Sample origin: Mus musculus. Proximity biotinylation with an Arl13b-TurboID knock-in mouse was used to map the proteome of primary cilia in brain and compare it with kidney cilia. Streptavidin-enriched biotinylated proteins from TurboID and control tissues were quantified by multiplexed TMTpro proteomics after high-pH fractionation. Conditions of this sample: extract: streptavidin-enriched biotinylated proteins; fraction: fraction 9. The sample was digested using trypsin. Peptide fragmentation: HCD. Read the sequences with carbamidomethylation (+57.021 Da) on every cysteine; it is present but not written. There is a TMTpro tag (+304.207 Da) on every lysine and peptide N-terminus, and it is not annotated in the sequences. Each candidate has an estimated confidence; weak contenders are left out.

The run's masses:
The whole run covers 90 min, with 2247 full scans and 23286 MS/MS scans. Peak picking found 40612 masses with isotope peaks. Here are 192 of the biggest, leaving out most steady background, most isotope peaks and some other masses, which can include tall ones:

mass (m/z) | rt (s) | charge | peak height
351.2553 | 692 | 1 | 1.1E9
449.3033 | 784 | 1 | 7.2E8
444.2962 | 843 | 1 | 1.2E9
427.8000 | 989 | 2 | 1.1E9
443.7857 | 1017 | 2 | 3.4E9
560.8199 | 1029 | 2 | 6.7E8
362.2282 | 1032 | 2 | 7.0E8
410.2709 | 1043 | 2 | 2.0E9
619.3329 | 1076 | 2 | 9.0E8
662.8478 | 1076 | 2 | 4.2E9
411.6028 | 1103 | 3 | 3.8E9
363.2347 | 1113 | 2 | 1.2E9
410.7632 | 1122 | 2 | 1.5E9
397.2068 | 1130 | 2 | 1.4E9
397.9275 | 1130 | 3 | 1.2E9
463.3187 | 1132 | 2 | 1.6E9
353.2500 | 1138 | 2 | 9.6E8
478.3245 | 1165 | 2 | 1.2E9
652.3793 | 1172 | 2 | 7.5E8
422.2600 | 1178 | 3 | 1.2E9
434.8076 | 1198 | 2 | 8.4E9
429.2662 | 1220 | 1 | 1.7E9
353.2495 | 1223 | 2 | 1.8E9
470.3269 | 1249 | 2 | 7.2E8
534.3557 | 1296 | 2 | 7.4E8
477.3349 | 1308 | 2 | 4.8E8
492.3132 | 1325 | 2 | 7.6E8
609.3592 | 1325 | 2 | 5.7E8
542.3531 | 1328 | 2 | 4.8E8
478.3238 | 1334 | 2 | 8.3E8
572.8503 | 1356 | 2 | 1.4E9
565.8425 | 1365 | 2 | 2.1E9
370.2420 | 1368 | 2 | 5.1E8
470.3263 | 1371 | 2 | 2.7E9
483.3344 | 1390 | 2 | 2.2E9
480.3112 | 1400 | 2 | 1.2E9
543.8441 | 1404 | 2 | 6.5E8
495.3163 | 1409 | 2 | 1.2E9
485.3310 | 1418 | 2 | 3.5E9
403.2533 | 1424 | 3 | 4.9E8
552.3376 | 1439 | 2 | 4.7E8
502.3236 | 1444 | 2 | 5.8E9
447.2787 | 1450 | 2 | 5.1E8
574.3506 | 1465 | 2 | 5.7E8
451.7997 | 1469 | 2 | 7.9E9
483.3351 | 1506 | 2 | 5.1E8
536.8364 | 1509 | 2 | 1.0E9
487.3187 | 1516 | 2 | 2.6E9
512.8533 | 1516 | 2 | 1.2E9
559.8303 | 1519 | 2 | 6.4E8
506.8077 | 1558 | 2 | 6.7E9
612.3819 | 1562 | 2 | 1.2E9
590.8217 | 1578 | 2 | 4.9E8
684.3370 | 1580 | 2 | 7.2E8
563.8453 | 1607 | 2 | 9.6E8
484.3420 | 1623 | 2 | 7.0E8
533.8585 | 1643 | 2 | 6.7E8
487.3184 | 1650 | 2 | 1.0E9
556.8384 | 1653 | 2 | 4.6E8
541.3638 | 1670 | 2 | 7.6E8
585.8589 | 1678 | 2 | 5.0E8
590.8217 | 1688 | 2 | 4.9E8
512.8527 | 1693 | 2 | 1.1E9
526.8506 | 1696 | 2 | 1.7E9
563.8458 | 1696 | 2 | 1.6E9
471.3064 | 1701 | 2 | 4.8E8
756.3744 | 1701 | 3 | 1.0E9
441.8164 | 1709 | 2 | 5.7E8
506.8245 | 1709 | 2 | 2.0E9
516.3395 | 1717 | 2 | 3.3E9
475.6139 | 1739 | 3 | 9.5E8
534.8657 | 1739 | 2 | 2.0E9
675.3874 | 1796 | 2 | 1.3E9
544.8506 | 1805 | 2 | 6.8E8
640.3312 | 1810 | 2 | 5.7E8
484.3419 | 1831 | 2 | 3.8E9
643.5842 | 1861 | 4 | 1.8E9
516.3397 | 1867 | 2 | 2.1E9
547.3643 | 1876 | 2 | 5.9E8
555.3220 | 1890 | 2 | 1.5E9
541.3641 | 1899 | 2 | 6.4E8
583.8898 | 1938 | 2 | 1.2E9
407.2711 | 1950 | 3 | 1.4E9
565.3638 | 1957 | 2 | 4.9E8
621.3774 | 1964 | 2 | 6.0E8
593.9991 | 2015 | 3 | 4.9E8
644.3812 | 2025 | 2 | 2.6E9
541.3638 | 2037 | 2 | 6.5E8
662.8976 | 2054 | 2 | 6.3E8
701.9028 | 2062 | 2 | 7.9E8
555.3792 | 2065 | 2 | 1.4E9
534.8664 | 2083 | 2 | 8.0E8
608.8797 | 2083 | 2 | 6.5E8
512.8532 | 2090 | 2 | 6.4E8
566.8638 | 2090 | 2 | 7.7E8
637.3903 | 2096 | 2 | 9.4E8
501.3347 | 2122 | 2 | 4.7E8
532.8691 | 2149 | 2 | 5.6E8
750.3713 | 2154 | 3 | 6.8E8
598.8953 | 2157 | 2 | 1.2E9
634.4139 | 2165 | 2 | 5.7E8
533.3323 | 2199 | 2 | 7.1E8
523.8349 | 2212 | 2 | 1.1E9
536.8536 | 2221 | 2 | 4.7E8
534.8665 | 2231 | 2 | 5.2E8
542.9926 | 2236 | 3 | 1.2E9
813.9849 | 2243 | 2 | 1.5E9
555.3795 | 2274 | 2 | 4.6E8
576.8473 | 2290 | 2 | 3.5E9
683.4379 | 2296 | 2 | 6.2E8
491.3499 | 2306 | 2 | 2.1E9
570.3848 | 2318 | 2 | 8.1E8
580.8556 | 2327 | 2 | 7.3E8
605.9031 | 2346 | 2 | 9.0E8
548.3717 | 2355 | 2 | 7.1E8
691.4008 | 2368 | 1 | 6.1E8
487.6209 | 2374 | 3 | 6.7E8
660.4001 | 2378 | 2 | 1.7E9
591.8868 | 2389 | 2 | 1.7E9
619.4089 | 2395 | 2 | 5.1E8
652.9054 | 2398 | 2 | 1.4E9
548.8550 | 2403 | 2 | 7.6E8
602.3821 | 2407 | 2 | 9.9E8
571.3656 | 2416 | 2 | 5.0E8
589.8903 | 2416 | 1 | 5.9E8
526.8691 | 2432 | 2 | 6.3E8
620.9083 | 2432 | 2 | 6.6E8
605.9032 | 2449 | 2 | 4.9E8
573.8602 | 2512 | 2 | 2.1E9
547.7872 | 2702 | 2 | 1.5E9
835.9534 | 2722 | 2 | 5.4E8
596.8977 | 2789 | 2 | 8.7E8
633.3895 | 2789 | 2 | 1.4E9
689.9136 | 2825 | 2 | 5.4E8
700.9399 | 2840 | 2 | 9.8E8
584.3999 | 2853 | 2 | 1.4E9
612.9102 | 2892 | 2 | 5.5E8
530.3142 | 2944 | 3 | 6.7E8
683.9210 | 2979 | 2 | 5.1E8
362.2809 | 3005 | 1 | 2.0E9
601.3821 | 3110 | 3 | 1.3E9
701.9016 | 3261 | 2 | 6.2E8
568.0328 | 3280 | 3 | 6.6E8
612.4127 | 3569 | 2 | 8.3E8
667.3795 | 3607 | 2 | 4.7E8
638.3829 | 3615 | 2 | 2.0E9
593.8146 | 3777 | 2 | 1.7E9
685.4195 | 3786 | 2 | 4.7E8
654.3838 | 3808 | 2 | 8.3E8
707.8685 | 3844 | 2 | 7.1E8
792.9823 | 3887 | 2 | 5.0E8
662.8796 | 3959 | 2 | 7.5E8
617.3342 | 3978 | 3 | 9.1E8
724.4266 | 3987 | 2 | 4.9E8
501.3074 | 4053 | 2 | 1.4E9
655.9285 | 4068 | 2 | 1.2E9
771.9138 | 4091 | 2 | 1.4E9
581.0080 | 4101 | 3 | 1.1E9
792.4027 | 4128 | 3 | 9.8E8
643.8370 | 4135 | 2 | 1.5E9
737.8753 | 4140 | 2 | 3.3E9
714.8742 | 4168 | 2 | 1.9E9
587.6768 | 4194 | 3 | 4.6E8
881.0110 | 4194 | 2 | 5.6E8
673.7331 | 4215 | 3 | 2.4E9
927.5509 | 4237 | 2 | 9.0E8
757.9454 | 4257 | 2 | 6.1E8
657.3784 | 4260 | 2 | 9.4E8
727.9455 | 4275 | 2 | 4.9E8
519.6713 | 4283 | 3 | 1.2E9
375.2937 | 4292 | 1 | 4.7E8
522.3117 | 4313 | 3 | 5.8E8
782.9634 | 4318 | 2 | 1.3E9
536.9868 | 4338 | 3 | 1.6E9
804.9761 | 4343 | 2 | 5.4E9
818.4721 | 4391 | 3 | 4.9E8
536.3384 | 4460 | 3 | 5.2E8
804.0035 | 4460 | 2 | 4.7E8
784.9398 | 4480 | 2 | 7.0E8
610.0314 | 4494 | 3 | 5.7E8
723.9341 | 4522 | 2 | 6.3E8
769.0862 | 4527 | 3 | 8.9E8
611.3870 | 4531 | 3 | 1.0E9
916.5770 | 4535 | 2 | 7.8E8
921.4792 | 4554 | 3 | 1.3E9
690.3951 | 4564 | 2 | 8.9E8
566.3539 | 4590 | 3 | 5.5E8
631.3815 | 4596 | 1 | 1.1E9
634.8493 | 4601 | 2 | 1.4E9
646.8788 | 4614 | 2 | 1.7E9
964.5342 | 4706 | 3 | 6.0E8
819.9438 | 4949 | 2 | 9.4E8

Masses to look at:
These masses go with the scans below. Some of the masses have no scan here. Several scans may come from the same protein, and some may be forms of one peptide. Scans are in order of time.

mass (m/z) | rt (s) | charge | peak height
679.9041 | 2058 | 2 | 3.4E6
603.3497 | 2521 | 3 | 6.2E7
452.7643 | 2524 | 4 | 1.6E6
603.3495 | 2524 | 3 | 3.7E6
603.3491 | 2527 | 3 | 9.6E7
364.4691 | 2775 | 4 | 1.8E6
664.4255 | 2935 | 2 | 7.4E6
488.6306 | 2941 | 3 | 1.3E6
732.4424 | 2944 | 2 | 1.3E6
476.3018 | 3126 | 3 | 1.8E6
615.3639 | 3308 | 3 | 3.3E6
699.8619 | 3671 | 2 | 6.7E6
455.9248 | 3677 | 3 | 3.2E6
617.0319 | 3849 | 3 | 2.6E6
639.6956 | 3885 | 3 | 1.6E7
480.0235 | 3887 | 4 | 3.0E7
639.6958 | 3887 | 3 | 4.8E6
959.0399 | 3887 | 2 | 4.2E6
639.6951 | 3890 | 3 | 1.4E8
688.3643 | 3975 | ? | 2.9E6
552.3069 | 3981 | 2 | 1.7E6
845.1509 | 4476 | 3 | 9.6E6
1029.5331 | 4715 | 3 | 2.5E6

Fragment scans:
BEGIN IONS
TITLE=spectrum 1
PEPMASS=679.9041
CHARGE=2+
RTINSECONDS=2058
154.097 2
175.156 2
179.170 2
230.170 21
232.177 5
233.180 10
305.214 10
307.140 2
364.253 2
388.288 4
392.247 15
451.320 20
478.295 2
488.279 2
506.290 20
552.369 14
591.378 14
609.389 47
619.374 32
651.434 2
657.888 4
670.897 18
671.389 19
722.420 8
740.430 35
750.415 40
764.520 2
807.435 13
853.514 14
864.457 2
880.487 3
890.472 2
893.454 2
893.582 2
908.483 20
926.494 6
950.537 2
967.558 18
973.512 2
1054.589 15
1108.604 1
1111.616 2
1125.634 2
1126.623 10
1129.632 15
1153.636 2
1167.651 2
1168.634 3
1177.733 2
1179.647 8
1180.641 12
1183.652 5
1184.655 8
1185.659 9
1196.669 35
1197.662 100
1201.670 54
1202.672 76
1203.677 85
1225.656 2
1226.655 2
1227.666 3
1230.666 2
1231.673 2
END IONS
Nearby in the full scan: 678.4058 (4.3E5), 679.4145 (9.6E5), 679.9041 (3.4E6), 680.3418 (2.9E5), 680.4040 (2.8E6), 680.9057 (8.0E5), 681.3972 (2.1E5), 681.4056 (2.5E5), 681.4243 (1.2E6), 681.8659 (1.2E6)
Proposed peptide: SNLMGTK (confidence 0.99)
Source protein: Tubby-related protein 3 (Tulp3, O88413) (or a close relative)
Identified fragments:
- 305.214: whole tag
- 364.253: a1
- 392.247: b1
- 451.320: y1
- 478.295: a2
- 488.279: b2-H2O
- 506.290: b2
- 552.369: y2
- 591.378: a3
- 609.389: y3
- 619.374: b3
- 670.897: parent-H2O++
- 671.389: parent-NH3++
- 722.420: y4-H2O
- 740.430: y4
- 750.415: b4
- 807.435: b5
- 853.514: y5
- 880.487: a6
- 890.472: b6-H2O
- 908.483: b6
- 950.537: y6-NH3
- 967.558: y6

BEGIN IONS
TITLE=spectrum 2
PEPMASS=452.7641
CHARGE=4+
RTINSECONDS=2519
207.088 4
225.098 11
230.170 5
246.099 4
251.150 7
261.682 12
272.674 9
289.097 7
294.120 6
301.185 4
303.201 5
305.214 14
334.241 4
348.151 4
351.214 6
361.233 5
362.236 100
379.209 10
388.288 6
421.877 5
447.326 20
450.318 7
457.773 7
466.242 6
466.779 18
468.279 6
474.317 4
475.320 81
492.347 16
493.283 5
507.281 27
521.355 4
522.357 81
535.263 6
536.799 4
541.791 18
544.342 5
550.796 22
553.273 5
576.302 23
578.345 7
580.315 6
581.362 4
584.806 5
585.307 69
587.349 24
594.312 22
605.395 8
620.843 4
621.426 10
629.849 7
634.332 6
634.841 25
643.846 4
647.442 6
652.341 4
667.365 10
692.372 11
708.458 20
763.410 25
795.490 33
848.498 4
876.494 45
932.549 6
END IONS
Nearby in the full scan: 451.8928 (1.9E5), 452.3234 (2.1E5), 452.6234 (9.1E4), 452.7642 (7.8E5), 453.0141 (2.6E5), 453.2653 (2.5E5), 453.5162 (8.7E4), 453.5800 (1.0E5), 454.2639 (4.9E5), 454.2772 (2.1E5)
Proposed peptide: GLCGAIHSSVAK (confidence 0.99)
Source protein: ATP synthase F(1) complex subunit gamma, mitochondrial (Atp5f1c, Q91VR2)
Identified fragments:
- 207.088: HS-H2O internal
- 225.098: HS internal
- 251.150: IH internal
- 261.682: y2++
- 289.097: CGA internal
- 305.214: whole tag
- 334.241: a1
- 362.236: b1
- 379.209: GAIH internal
- 447.326: a2
- 457.773: y6-H2O++
- 466.779: y6++
- 475.320: b2
- 507.281: b7++
- 522.357: y2
- 541.791: b8-H2O++
- 550.796: b8++
- 578.345: y9-H2O++
- 585.307: b9-H2O++
- 587.349: y9++
- 594.312: b9++
- 621.426: y3
- 634.841: b10-H2O++
- 643.846: b10++
- 667.365: y10++
- 692.372: b4
- 708.458: y4
- 763.410: b5
- 795.490: y5
- 848.498: a6
- 876.494: b6
- 932.549: y6

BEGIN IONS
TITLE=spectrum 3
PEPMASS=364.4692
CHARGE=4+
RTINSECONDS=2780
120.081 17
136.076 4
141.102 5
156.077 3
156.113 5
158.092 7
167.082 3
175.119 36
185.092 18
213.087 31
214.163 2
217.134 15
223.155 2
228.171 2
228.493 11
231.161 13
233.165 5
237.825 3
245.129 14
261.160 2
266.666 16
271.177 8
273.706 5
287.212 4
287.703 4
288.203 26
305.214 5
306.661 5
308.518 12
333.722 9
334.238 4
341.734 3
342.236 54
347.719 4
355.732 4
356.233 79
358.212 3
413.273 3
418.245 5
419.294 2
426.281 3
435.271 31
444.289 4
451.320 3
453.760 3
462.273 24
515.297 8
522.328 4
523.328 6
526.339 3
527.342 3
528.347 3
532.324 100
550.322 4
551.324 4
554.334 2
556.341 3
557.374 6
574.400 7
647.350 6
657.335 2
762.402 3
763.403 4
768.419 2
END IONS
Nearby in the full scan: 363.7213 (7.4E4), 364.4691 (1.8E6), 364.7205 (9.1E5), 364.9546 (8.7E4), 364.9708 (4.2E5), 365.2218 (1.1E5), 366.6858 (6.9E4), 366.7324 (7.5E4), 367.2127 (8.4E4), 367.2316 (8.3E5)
Proposed peptide: RLHPDPFLR (confidence 0.99)
Source protein: DmX-like protein 2 (Dmxl2, Q8BPN8)
Identified fragments:
- 120.081: immonium F
- 158.092: y1-NH3
- 175.119: y1
- 185.092: PD-CO internal
- 213.087: PD internal
- 217.134: PF-CO internal
- 231.161: b1++
- 233.165: FL-CO internal
- 237.825: b3+++
- 245.129: PF internal
- 261.160: FL internal
- 266.666: y4++
- 271.177: y2-NH3
- 287.703: b2++
- 288.203: y2
- 305.214: whole tag
- 308.518: b5+++
- 347.719: b3-NH3++
- 356.233: b3++
- 358.212: PFL internal
- 418.245: y3-NH3
- 435.271: y3
- 453.760: b5-NH3++
- 462.273: b5++
- 515.297: y4-NH3
- 532.324: y4
- 557.374: b2-NH3
- 574.400: b2
- 647.350: y5

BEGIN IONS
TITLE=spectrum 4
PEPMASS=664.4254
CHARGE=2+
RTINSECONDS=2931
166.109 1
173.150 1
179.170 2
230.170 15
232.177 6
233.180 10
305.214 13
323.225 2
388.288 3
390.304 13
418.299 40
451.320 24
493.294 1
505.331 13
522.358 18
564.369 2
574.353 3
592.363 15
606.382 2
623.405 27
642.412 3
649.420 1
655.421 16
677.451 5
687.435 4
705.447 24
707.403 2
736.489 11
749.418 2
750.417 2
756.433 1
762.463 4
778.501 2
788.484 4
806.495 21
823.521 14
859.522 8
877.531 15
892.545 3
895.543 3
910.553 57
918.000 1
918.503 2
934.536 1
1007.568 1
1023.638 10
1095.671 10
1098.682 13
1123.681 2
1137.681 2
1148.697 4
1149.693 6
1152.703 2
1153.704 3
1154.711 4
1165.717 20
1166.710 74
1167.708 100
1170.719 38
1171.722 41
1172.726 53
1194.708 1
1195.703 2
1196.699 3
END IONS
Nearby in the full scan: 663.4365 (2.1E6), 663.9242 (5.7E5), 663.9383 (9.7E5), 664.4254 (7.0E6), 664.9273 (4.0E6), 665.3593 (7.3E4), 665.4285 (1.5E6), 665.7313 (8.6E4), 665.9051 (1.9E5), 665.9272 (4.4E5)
Proposed peptide: ISSLTAK (confidence 0.99)
Source protein: DmX-like protein 2 (Dmxl2, Q8BPN8)
Identified fragments:
- 305.214: whole tag
- 390.304: a1
- 418.299: b1
- 451.320: y1
- 505.331: b2
- 522.358: y2
- 564.369: a3
- 574.353: b3-H2O
- 592.363: b3
- 606.382: y3-NH3
- 623.405: y3
- 655.421: parent-H2O++
- 677.451: a4
- 687.435: b4-H2O
- 705.447: b4
- 736.489: y4
- 778.501: a5
- 788.484: b5-H2O
- 806.495: b5
- 823.521: y5
- 859.522: b6-H2O
- 877.531: b6
- 892.545: y6-H2O
- 910.553: y6

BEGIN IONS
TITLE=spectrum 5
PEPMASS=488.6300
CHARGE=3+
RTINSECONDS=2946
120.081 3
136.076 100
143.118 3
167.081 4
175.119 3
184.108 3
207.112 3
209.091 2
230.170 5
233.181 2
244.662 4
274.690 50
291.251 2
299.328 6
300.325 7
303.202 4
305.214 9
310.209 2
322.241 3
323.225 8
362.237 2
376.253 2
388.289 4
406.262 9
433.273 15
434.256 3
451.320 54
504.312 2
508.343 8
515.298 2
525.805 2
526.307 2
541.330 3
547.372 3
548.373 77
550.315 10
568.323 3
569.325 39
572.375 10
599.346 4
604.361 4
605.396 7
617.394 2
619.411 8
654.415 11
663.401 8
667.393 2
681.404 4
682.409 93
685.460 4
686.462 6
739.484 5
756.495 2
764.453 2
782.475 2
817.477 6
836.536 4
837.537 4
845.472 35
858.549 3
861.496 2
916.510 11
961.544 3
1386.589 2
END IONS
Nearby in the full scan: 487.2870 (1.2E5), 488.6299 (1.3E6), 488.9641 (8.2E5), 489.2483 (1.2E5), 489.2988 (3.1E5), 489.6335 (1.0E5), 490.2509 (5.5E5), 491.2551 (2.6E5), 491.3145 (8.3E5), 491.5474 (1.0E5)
Proposed peptide: TYLYAPK (confidence 0.99)
Source protein: Protein O-GlcNAcase (Oga, Q9EQQ9)
Identified fragments:
- 136.076: immonium Y
- 274.690: y2++
- 305.214: whole tag
- 310.209: y3++
- 406.262: b1
- 451.320: y1
- 541.330: a2
- 548.373: y2
- 569.325: b2
- 619.411: y3
- 654.415: a3
- 682.409: b3
- 782.475: y4
- 817.477: a4
- 845.472: b4
- 916.510: b5

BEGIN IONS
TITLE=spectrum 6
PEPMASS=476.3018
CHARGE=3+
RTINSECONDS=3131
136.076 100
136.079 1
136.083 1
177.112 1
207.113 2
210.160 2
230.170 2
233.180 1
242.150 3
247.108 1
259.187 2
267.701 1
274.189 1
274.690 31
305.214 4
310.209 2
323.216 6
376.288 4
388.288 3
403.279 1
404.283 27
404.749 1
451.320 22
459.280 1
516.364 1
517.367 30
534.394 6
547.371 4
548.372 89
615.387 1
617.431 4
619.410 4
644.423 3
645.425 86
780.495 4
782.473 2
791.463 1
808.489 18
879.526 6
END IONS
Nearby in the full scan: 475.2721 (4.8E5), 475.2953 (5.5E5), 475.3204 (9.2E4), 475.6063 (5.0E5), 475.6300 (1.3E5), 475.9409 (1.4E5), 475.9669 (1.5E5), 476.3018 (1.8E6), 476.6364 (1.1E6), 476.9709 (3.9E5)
Proposed peptide: VLQYAPK (confidence 0.99)
Source protein: DmX-like protein 2 (Dmxl2, Q8BPN8)
Identified fragments:
- 136.076: immonium Y
- 242.150: LQ internal
- 274.690: y2++
- 305.214: whole tag
- 310.209: y3++
- 376.288: a1
- 404.283: b1
- 451.320: y1
- 517.367: b2
- 548.372: y2
- 617.431: a3
- 619.410: y3
- 645.425: b3
- 780.495: a4
- 782.473: y4
- 791.463: b4-NH3
- 808.489: b4
- 879.526: b5

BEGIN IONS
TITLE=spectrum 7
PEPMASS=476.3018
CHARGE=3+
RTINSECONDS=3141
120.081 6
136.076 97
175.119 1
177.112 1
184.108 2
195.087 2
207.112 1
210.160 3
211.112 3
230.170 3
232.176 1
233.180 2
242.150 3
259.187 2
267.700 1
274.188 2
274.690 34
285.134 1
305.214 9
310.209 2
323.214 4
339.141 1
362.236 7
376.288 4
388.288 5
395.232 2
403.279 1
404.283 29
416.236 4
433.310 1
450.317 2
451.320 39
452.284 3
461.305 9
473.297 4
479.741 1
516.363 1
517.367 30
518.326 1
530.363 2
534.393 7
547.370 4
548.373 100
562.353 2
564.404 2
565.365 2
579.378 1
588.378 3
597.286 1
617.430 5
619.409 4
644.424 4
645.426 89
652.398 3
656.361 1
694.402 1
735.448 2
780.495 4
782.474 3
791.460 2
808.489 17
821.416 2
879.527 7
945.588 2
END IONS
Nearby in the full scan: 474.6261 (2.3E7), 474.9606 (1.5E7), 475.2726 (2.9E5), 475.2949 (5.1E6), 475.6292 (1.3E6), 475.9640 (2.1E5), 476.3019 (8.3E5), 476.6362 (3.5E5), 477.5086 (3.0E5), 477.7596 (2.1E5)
Same precursor as scan 6 and at about the same time. Recurring here: that scan's b4, b5, y1, y2, y2++, y3, y3++ and y4.
Proposed peptide: VLQYAPK (confidence 0.99)
Source protein: DmX-like protein 2 (Dmxl2, Q8BPN8)
Identified fragments:
- 136.076: immonium Y
- 242.150: LQ internal
- 274.690: y2++
- 305.214: whole tag
- 310.209: y3++
- 376.288: a1
- 404.283: b1
- 433.310: y1-H2O
- 451.320: y1
- 517.367: b2
- 530.363: y2-H2O
- 548.373: y2
- 617.430: a3
- 619.409: y3
- 645.426: b3
- 780.495: a4
- 782.474: y4
- 791.460: b4-NH3
- 808.489: b4
- 879.527: b5

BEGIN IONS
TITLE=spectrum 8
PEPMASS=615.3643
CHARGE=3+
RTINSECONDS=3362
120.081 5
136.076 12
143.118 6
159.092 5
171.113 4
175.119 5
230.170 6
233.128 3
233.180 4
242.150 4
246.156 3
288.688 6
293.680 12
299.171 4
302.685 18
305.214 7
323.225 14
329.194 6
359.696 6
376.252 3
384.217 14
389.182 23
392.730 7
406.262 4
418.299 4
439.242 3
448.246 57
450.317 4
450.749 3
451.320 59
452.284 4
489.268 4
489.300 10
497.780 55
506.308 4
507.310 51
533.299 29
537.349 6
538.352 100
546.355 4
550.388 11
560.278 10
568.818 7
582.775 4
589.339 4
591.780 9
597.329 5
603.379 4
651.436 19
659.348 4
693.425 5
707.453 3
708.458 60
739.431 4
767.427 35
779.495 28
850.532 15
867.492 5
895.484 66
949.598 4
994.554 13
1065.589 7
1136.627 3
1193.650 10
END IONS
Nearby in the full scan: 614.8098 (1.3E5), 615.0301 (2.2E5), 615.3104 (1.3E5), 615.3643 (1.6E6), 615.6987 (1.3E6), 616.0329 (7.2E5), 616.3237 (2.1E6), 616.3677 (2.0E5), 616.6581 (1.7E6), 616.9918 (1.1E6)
Proposed peptide: TTPYQVAAGISK (confidence 0.99)
Source protein: Threonine--tRNA ligase 2, cytoplasmic (Tars3, Q8BLY2)
Identified fragments:
- 136.076: immonium Y
- 143.118: VA-CO internal
- 171.113: VA internal
- 242.150: VAA internal
- 299.171: QVA internal
- 305.214: whole tag
- 389.182: PYQ internal
- 406.262: b1
- 451.320: y1
- 489.300: b2-H2O
- 507.310: b2
- 538.352: y2
- 651.436: y3
- 708.458: y4
- 739.431: a4
- 767.427: b4
- 779.495: y5
- 850.532: y6
- 867.492: a5
- 895.484: b5
- 949.598: y7
- 994.554: b6
- 1065.589: b7
- 1136.627: b8
- 1193.650: b9

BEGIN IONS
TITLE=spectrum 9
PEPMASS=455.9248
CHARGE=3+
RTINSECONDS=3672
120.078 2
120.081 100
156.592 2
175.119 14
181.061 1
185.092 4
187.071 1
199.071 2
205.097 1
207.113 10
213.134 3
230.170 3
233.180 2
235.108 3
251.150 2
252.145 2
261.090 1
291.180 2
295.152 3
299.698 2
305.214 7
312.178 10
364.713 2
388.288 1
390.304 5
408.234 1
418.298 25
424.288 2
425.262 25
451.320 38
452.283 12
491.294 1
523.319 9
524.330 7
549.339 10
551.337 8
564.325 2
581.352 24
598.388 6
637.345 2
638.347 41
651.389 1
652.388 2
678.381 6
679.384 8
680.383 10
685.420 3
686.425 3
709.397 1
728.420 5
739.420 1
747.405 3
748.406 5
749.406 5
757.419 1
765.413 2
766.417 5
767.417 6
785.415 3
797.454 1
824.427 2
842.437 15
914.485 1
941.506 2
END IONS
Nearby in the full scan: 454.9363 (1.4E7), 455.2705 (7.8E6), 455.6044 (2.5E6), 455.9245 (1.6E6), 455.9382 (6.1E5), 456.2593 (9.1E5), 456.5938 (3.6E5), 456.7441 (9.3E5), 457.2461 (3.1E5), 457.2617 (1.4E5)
Proposed peptide: FADFGVLHR (confidence 0.99)
Source protein: Threonine--tRNA ligase 2, cytoplasmic (Tars3, Q8BLY2)
Identified fragments:
- 120.081: immonium F
- 156.592: y2++
- 175.119: y1
- 187.071: AD internal
- 205.097: FG internal
- 213.134: y3++
- 251.150: LH internal
- 291.180: y5++
- 295.152: y2-NH3
- 305.214: whole tag
- 312.178: y2
- 364.713: y6++
- 408.234: y3-NH3
- 424.288: a1
- 425.262: y3
- 452.283: b1
- 523.319: b2
- 524.330: y4
- 564.325: y5-NH3
- 581.352: y5
- 638.347: b3
- 728.420: y6
- 757.419: a4
- 785.415: b4
- 824.427: b5-H2O
- 842.437: b5
- 914.485: y8
- 941.506: b6

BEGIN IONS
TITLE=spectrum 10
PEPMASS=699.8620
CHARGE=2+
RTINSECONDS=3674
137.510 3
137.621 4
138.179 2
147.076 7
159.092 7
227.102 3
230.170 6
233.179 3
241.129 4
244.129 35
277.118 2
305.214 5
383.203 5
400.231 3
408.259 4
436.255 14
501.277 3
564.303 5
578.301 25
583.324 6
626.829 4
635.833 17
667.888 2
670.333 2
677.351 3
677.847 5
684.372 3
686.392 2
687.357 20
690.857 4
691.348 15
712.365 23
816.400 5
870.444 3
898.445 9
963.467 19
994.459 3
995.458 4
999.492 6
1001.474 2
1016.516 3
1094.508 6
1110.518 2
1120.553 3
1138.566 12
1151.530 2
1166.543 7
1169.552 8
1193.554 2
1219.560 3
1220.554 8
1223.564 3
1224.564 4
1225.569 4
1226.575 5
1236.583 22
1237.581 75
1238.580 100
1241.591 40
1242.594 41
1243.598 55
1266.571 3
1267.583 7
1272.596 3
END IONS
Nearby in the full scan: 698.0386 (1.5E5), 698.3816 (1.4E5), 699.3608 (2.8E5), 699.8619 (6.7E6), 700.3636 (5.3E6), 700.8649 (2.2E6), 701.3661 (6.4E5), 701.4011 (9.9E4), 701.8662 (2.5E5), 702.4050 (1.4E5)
Proposed peptide: MFEWTRPQ (confidence 0.99)
Source protein: DmX-like protein 2 (Dmxl2, Q8BPN8)
Identified fragments:
- 147.076: y1
- 159.092: immonium W
- 227.102: y2-NH3
- 244.129: y2
- 305.214: whole tag
- 383.203: y3-NH3
- 400.231: y3
- 408.259: a1
- 436.255: b1
- 501.277: y4
- 578.301: b6++
- 583.324: b2
- 626.829: b7++
- 670.333: y5-NH3
- 684.372: a3
- 687.357: y5
- 690.857: parent-H2O++
- 691.348: parent-NH3++
- 712.365: b3
- 816.400: y6
- 870.444: a4
- 898.445: b4
- 963.467: y7
- 999.492: b5
- 1138.566: b6-NH3

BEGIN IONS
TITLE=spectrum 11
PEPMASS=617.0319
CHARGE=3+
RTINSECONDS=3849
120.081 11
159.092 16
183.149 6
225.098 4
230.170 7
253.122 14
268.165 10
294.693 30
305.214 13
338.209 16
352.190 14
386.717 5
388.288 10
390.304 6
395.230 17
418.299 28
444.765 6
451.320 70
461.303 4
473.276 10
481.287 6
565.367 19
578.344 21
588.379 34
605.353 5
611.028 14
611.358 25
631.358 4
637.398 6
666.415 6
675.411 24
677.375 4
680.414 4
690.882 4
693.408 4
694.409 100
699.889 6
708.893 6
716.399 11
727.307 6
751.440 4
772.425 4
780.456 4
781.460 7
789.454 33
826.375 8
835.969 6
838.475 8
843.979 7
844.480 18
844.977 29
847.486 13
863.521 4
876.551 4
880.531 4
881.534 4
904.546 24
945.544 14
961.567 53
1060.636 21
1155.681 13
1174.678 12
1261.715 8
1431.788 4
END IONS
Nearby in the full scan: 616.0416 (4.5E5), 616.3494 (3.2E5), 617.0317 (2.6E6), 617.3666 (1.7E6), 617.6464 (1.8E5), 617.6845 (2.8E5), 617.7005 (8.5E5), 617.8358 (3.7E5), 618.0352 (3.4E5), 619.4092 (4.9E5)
Proposed peptide: IFEPLGVNSHK (confidence 0.99)
Source protein: DmX-like protein 2 (Dmxl2, Q8BPN8)
Identified fragments:
- 120.081: immonium F
- 225.098: SH internal
- 268.165: PLG internal
- 294.693: y2++
- 305.214: whole tag
- 338.209: y3++
- 386.717: y4-NH3++
- 390.304: a1
- 395.230: y4++
- 418.299: b1
- 444.765: y5++
- 451.320: y1
- 473.276: y6++
- 565.367: b2
- 578.344: y8++
- 588.379: y2
- 611.028: parent-H2O+++
- 611.358: parent-NH3+++
- 666.415: a3
- 675.411: y3
- 690.882: b10-H2O++
- 694.409: b3
- 699.889: b10++
- 716.399: y10++
- 772.425: y4-NH3
- 789.454: y4
- 876.551: a5
- 904.546: b5
- 945.544: y6
- 961.567: b6
- 1060.636: b7
- 1155.681: y8
- 1174.678: b8
- 1261.715: b9
- 1431.788: y10

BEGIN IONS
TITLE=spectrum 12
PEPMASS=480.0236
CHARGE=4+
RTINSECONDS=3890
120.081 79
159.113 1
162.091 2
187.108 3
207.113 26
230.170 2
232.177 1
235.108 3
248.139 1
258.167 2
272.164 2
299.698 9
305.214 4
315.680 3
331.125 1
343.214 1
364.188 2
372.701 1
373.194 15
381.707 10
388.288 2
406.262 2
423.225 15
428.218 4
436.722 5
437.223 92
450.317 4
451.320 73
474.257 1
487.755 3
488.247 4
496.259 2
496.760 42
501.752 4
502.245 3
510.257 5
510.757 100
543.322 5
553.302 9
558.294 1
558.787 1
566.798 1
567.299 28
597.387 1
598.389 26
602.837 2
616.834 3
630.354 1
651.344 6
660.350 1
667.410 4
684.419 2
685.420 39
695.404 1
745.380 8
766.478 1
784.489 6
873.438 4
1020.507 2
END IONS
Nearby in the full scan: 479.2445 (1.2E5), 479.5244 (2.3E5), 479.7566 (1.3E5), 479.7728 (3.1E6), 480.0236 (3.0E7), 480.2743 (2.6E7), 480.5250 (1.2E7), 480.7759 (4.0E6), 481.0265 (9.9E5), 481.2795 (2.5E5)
Proposed peptide: THSDQFLVSFK (confidence 0.99)
Source protein: ATP synthase F(1) complex subunit gamma, mitochondrial (Atp5f1c, Q91VR2)
Identified fragments:
- 120.081: immonium F
- 159.113: VS-CO internal
- 187.108: VS internal
- 207.113: SF-CO internal
- 235.108: SF internal
- 272.164: b2++
- 299.698: y2++
- 305.214: whole tag
- 315.680: b3++
- 331.125: SDQ internal
- 343.214: y3++
- 364.188: b4-H2O++
- 373.194: b4++
- 406.262: b1
- 428.218: b5-H2O++
- 437.223: b5++
- 451.320: y1
- 501.752: b6-H2O++
- 502.245: b6-NH3++
- 510.757: b6++
- 543.322: b2
- 558.294: b7-H2O++
- 558.787: b7-NH3++
- 567.299: b7++
- 598.389: y2
- 616.834: b8++
- 630.354: b3
- 651.344: b9-H2O++
- 660.350: b9++
- 667.410: y3-H2O
- 685.420: y3
- 745.380: b4
- 766.478: y4-H2O
- 784.489: y4
- 873.438: b5
- 1020.507: b6

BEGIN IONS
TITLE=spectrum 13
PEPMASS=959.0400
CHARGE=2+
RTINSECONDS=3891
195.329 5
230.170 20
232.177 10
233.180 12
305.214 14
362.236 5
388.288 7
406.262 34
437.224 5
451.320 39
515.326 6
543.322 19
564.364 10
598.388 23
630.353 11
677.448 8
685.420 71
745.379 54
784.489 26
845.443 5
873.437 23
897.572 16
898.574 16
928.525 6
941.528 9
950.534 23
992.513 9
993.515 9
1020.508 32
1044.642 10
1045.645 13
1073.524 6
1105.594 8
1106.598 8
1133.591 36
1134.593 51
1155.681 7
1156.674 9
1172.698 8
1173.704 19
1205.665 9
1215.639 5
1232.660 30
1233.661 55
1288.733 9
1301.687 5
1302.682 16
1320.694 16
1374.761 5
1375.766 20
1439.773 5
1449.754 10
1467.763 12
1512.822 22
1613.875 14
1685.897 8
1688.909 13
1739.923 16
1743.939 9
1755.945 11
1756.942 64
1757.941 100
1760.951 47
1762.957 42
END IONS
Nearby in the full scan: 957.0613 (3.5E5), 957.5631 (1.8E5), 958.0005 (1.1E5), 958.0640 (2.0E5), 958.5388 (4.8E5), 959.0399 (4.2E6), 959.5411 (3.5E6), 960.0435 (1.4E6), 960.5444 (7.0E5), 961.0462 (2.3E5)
The same neutral mass as scan 12, in a different charge state and at about the same time. Shared peaks include that scan's b4, b5, b5++, b6, y1, y2, y3 and y4.
Proposed peptide: THSDQFLVSFK (confidence 0.99)
Source protein: ATP synthase F(1) complex subunit gamma, mitochondrial (Atp5f1c, Q91VR2)
Identified fragments:
- 305.214: whole tag
- 406.262: b1
- 437.224: b5++
- 451.320: y1
- 515.326: a2
- 543.322: b2
- 598.388: y2
- 630.353: b3
- 685.420: y3
- 745.379: b4
- 784.489: y4
- 845.443: a5
- 873.437: b5
- 897.572: y5
- 898.574: y5 M+1
- 950.534: parent-NH3++
- 992.513: a6
- 993.515: a6 M+1
- 1020.508: b6
- 1044.642: y6
- 1045.645: y6 M+1
- 1105.594: a7
- 1106.598: a7 M+1
- 1133.591: b7
- 1134.593: b7 M+1
- 1155.681: y7-NH3
- 1156.674: y7-NH3 M+1
- 1172.698: y7
- 1215.639: b8-NH3
- 1232.660: b8
- 1301.687: b9-H2O
- 1374.761: y9

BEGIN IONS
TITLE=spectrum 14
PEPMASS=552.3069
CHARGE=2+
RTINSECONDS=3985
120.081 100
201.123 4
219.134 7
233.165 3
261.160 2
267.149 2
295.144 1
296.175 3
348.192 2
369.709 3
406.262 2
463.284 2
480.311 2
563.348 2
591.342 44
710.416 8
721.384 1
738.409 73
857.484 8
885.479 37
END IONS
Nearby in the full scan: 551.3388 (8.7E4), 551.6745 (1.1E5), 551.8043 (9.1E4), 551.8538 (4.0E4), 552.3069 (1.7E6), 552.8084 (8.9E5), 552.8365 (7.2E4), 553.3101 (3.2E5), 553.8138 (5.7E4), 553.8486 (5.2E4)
Proposed peptide: TGQFFLS (confidence 0.98)
Source protein: DmX-like protein 2 (Dmxl2, Q8BPN8)
Identified fragments:
- 120.081: immonium F
- 201.123: y2-H2O
- 219.134: y2
- 233.165: FL-CO internal
- 261.160: FL internal
- 267.149: FF-CO internal
- 295.144: FF internal
- 348.192: y3-H2O
- 406.262: b1
- 463.284: b2
- 563.348: a3
- 591.342: b3
- 710.416: a4
- 721.384: b4-NH3
- 738.409: b4
- 857.484: a5
- 885.479: b5

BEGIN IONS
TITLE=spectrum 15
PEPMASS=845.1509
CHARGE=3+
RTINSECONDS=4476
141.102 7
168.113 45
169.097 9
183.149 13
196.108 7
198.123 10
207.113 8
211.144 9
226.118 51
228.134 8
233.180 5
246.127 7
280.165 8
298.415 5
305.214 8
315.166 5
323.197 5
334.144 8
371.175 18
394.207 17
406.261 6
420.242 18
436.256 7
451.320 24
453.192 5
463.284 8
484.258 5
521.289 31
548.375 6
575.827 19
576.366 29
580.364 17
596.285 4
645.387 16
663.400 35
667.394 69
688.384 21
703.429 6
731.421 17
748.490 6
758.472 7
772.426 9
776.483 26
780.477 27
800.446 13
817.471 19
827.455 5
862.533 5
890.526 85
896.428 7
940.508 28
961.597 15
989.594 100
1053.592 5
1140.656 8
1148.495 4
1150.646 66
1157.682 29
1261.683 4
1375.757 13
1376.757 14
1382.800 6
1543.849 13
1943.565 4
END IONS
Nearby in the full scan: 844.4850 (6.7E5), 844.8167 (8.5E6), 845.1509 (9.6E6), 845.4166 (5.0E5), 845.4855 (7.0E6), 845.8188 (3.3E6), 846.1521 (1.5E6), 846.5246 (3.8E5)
Proposed peptide: TGISLNVPAPQPLCISEK as its M+1 isotope (confidence 0.99)
Source protein: Ral GTPase-activating protein subunit alpha-1 (Ralgapa1, Q6GYP7)
Identified fragments:
- 141.102: PA-CO internal
- 169.097: PA internal
- 183.149: PL-CO internal
- 198.123: PQ-CO internal
- 211.144: PL internal
- 226.118: PQ internal
- 228.134: LN internal
- 305.214: whole tag
- 315.166: SLN internal
- 371.175: PLC internal
- 394.207: PAPQ internal
- 406.261: b1
- 436.256: PQPL internal
- 451.320: y1
- 463.284: b2
- 484.258: PLCI internal
- 548.375: a3
- 575.827: y7++
- 576.366: b3
- 580.364: y2
- 596.285: PQPLC internal
- 645.387: b4-H2O
- 663.400: b4
- 667.394: y3
- 688.384: y9++
- 748.490: a5
- 758.472: b5-H2O
- 772.426: y11++
- 776.483: b5
- 780.477: y4
- 862.533: a6
- 890.526: b6
- 940.508: y5
- 961.597: a7
- 989.594: b7
- 1053.592: y6
- 1140.656: b9-NH3
- 1150.646: y7
- 1157.682: b9
- 1261.683: y8-NH3
- 1375.757: y9
- 1376.757: y9 M+1
- 1382.800: b11
- 1543.849: y11

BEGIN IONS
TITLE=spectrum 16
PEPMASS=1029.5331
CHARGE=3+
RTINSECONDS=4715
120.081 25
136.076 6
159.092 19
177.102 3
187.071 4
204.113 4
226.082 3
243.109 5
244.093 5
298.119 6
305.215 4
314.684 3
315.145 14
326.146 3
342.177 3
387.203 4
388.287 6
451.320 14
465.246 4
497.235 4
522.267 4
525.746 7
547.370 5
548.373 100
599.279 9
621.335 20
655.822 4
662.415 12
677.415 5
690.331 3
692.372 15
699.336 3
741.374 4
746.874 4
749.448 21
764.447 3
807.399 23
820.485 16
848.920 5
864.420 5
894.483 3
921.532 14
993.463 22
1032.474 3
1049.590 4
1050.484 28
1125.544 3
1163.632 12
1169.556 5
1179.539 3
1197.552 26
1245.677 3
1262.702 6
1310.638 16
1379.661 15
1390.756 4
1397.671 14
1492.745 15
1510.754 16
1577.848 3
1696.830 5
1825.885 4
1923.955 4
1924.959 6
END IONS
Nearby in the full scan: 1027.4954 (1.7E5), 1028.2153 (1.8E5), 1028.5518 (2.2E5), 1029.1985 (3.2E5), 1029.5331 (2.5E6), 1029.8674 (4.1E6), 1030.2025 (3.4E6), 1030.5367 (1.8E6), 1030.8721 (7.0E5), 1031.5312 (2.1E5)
Proposed peptide: CGVADGEGFLSIWQVNQTASNPK (confidence 0.99)
Source protein: DmX-like protein 2 (Dmxl2, Q8BPN8)
Identified fragments:
- 120.081: immonium F
- 159.092: immonium W
- 187.071: AD internal
- 243.109: NQ internal
- 244.093: ADG internal
- 305.215: whole tag
- 315.145: WQ internal
- 342.177: QVN internal
- 387.203: SIW internal
- 451.320: y1
- 465.246: b1
- 522.267: b2
- 548.373: y2
- 621.335: b3
- 662.415: y3
- 692.372: b4
- 749.448: y4
- 807.399: b5
- 820.485: y5
- 864.420: b6
- 921.532: y6
- 993.463: b7
- 1032.474: b8-H2O
- 1049.590: y7
- 1050.484: b8
- 1163.632: y8
- 1169.556: a9
- 1179.539: b9-H2O
- 1197.552: b9
- 1245.677: y9-NH3
- 1262.702: y9
- 1310.638: b10
- 1379.661: b11-H2O
- 1390.756: y10
- 1397.671: b11
- 1492.745: b12-H2O
- 1510.754: b12
- 1696.830: b13
- 1923.955: b15
- 1924.959: b15 M+1

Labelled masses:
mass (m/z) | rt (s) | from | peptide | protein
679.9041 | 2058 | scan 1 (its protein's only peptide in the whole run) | SNLMGTK | Tulp3 (or a close relative) (rests on one peptide)
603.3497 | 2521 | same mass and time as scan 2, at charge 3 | GLCGAIHSSVAK | Atp5f1c
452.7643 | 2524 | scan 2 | GLCGAIHSSVAK | Atp5f1c
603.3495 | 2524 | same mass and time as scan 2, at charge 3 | GLCGAIHSSVAK | Atp5f1c
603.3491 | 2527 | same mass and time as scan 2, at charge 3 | GLCGAIHSSVAK | Atp5f1c
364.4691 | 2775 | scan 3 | RLHPDPFLR | Dmxl2
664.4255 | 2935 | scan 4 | ISSLTAK | Dmxl2
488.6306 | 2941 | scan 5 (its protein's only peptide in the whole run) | TYLYAPK | Oga (rests on one peptide)
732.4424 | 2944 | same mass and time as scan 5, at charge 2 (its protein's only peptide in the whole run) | TYLYAPK | Oga (rests on one peptide)
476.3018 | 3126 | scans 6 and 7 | VLQYAPK | Dmxl2
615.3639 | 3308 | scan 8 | TTPYQVAAGISK | Tars3
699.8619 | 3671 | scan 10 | MFEWTRPQ | Dmxl2
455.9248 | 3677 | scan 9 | FADFGVLHR | Tars3
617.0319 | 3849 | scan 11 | IFEPLGVNSHK | Dmxl2
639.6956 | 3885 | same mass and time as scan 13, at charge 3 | THSDQFLVSFK | Atp5f1c
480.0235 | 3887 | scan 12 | THSDQFLVSFK | Atp5f1c
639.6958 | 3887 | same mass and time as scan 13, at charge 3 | THSDQFLVSFK | Atp5f1c
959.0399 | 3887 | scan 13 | THSDQFLVSFK | Atp5f1c
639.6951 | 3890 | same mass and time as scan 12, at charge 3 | THSDQFLVSFK | Atp5f1c
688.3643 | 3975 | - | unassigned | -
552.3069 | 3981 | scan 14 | TGQFFLS | Dmxl2
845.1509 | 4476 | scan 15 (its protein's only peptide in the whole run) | TGISLNVPAPQPLCISEK as its M+1 isotope | Ralgapa1 (rests on one peptide)
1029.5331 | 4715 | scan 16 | CGVADGEGFLSIWQVNQTASNPK | Dmxl2

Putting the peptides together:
- Scans 2, 12 and 13: 2 peptides of ATP synthase F(1) complex subunit gamma, mitochondrial (Atp5f1c, Q91VR2). These scans cover residues 101-112 and 144-154 of its 298 residues.
- Scans 3, 4, 6, 7, 10, 11, 14 and 16: 7 peptides of DmX-like protein 2 (Dmxl2, Q8BPN8). These scans cover residues 82-92, 104-110, 1789-1797, 1913-1919, 2785-2792, 2817-2839 and 2901-2907 of its 3032 residues.
- Scans 8 and 9: 2 peptides of Threonine--tRNA ligase 2, cytoplasmic (Tars3, Q8BLY2). These scans cover residues 167-178 and 501-509 of its 790 residues.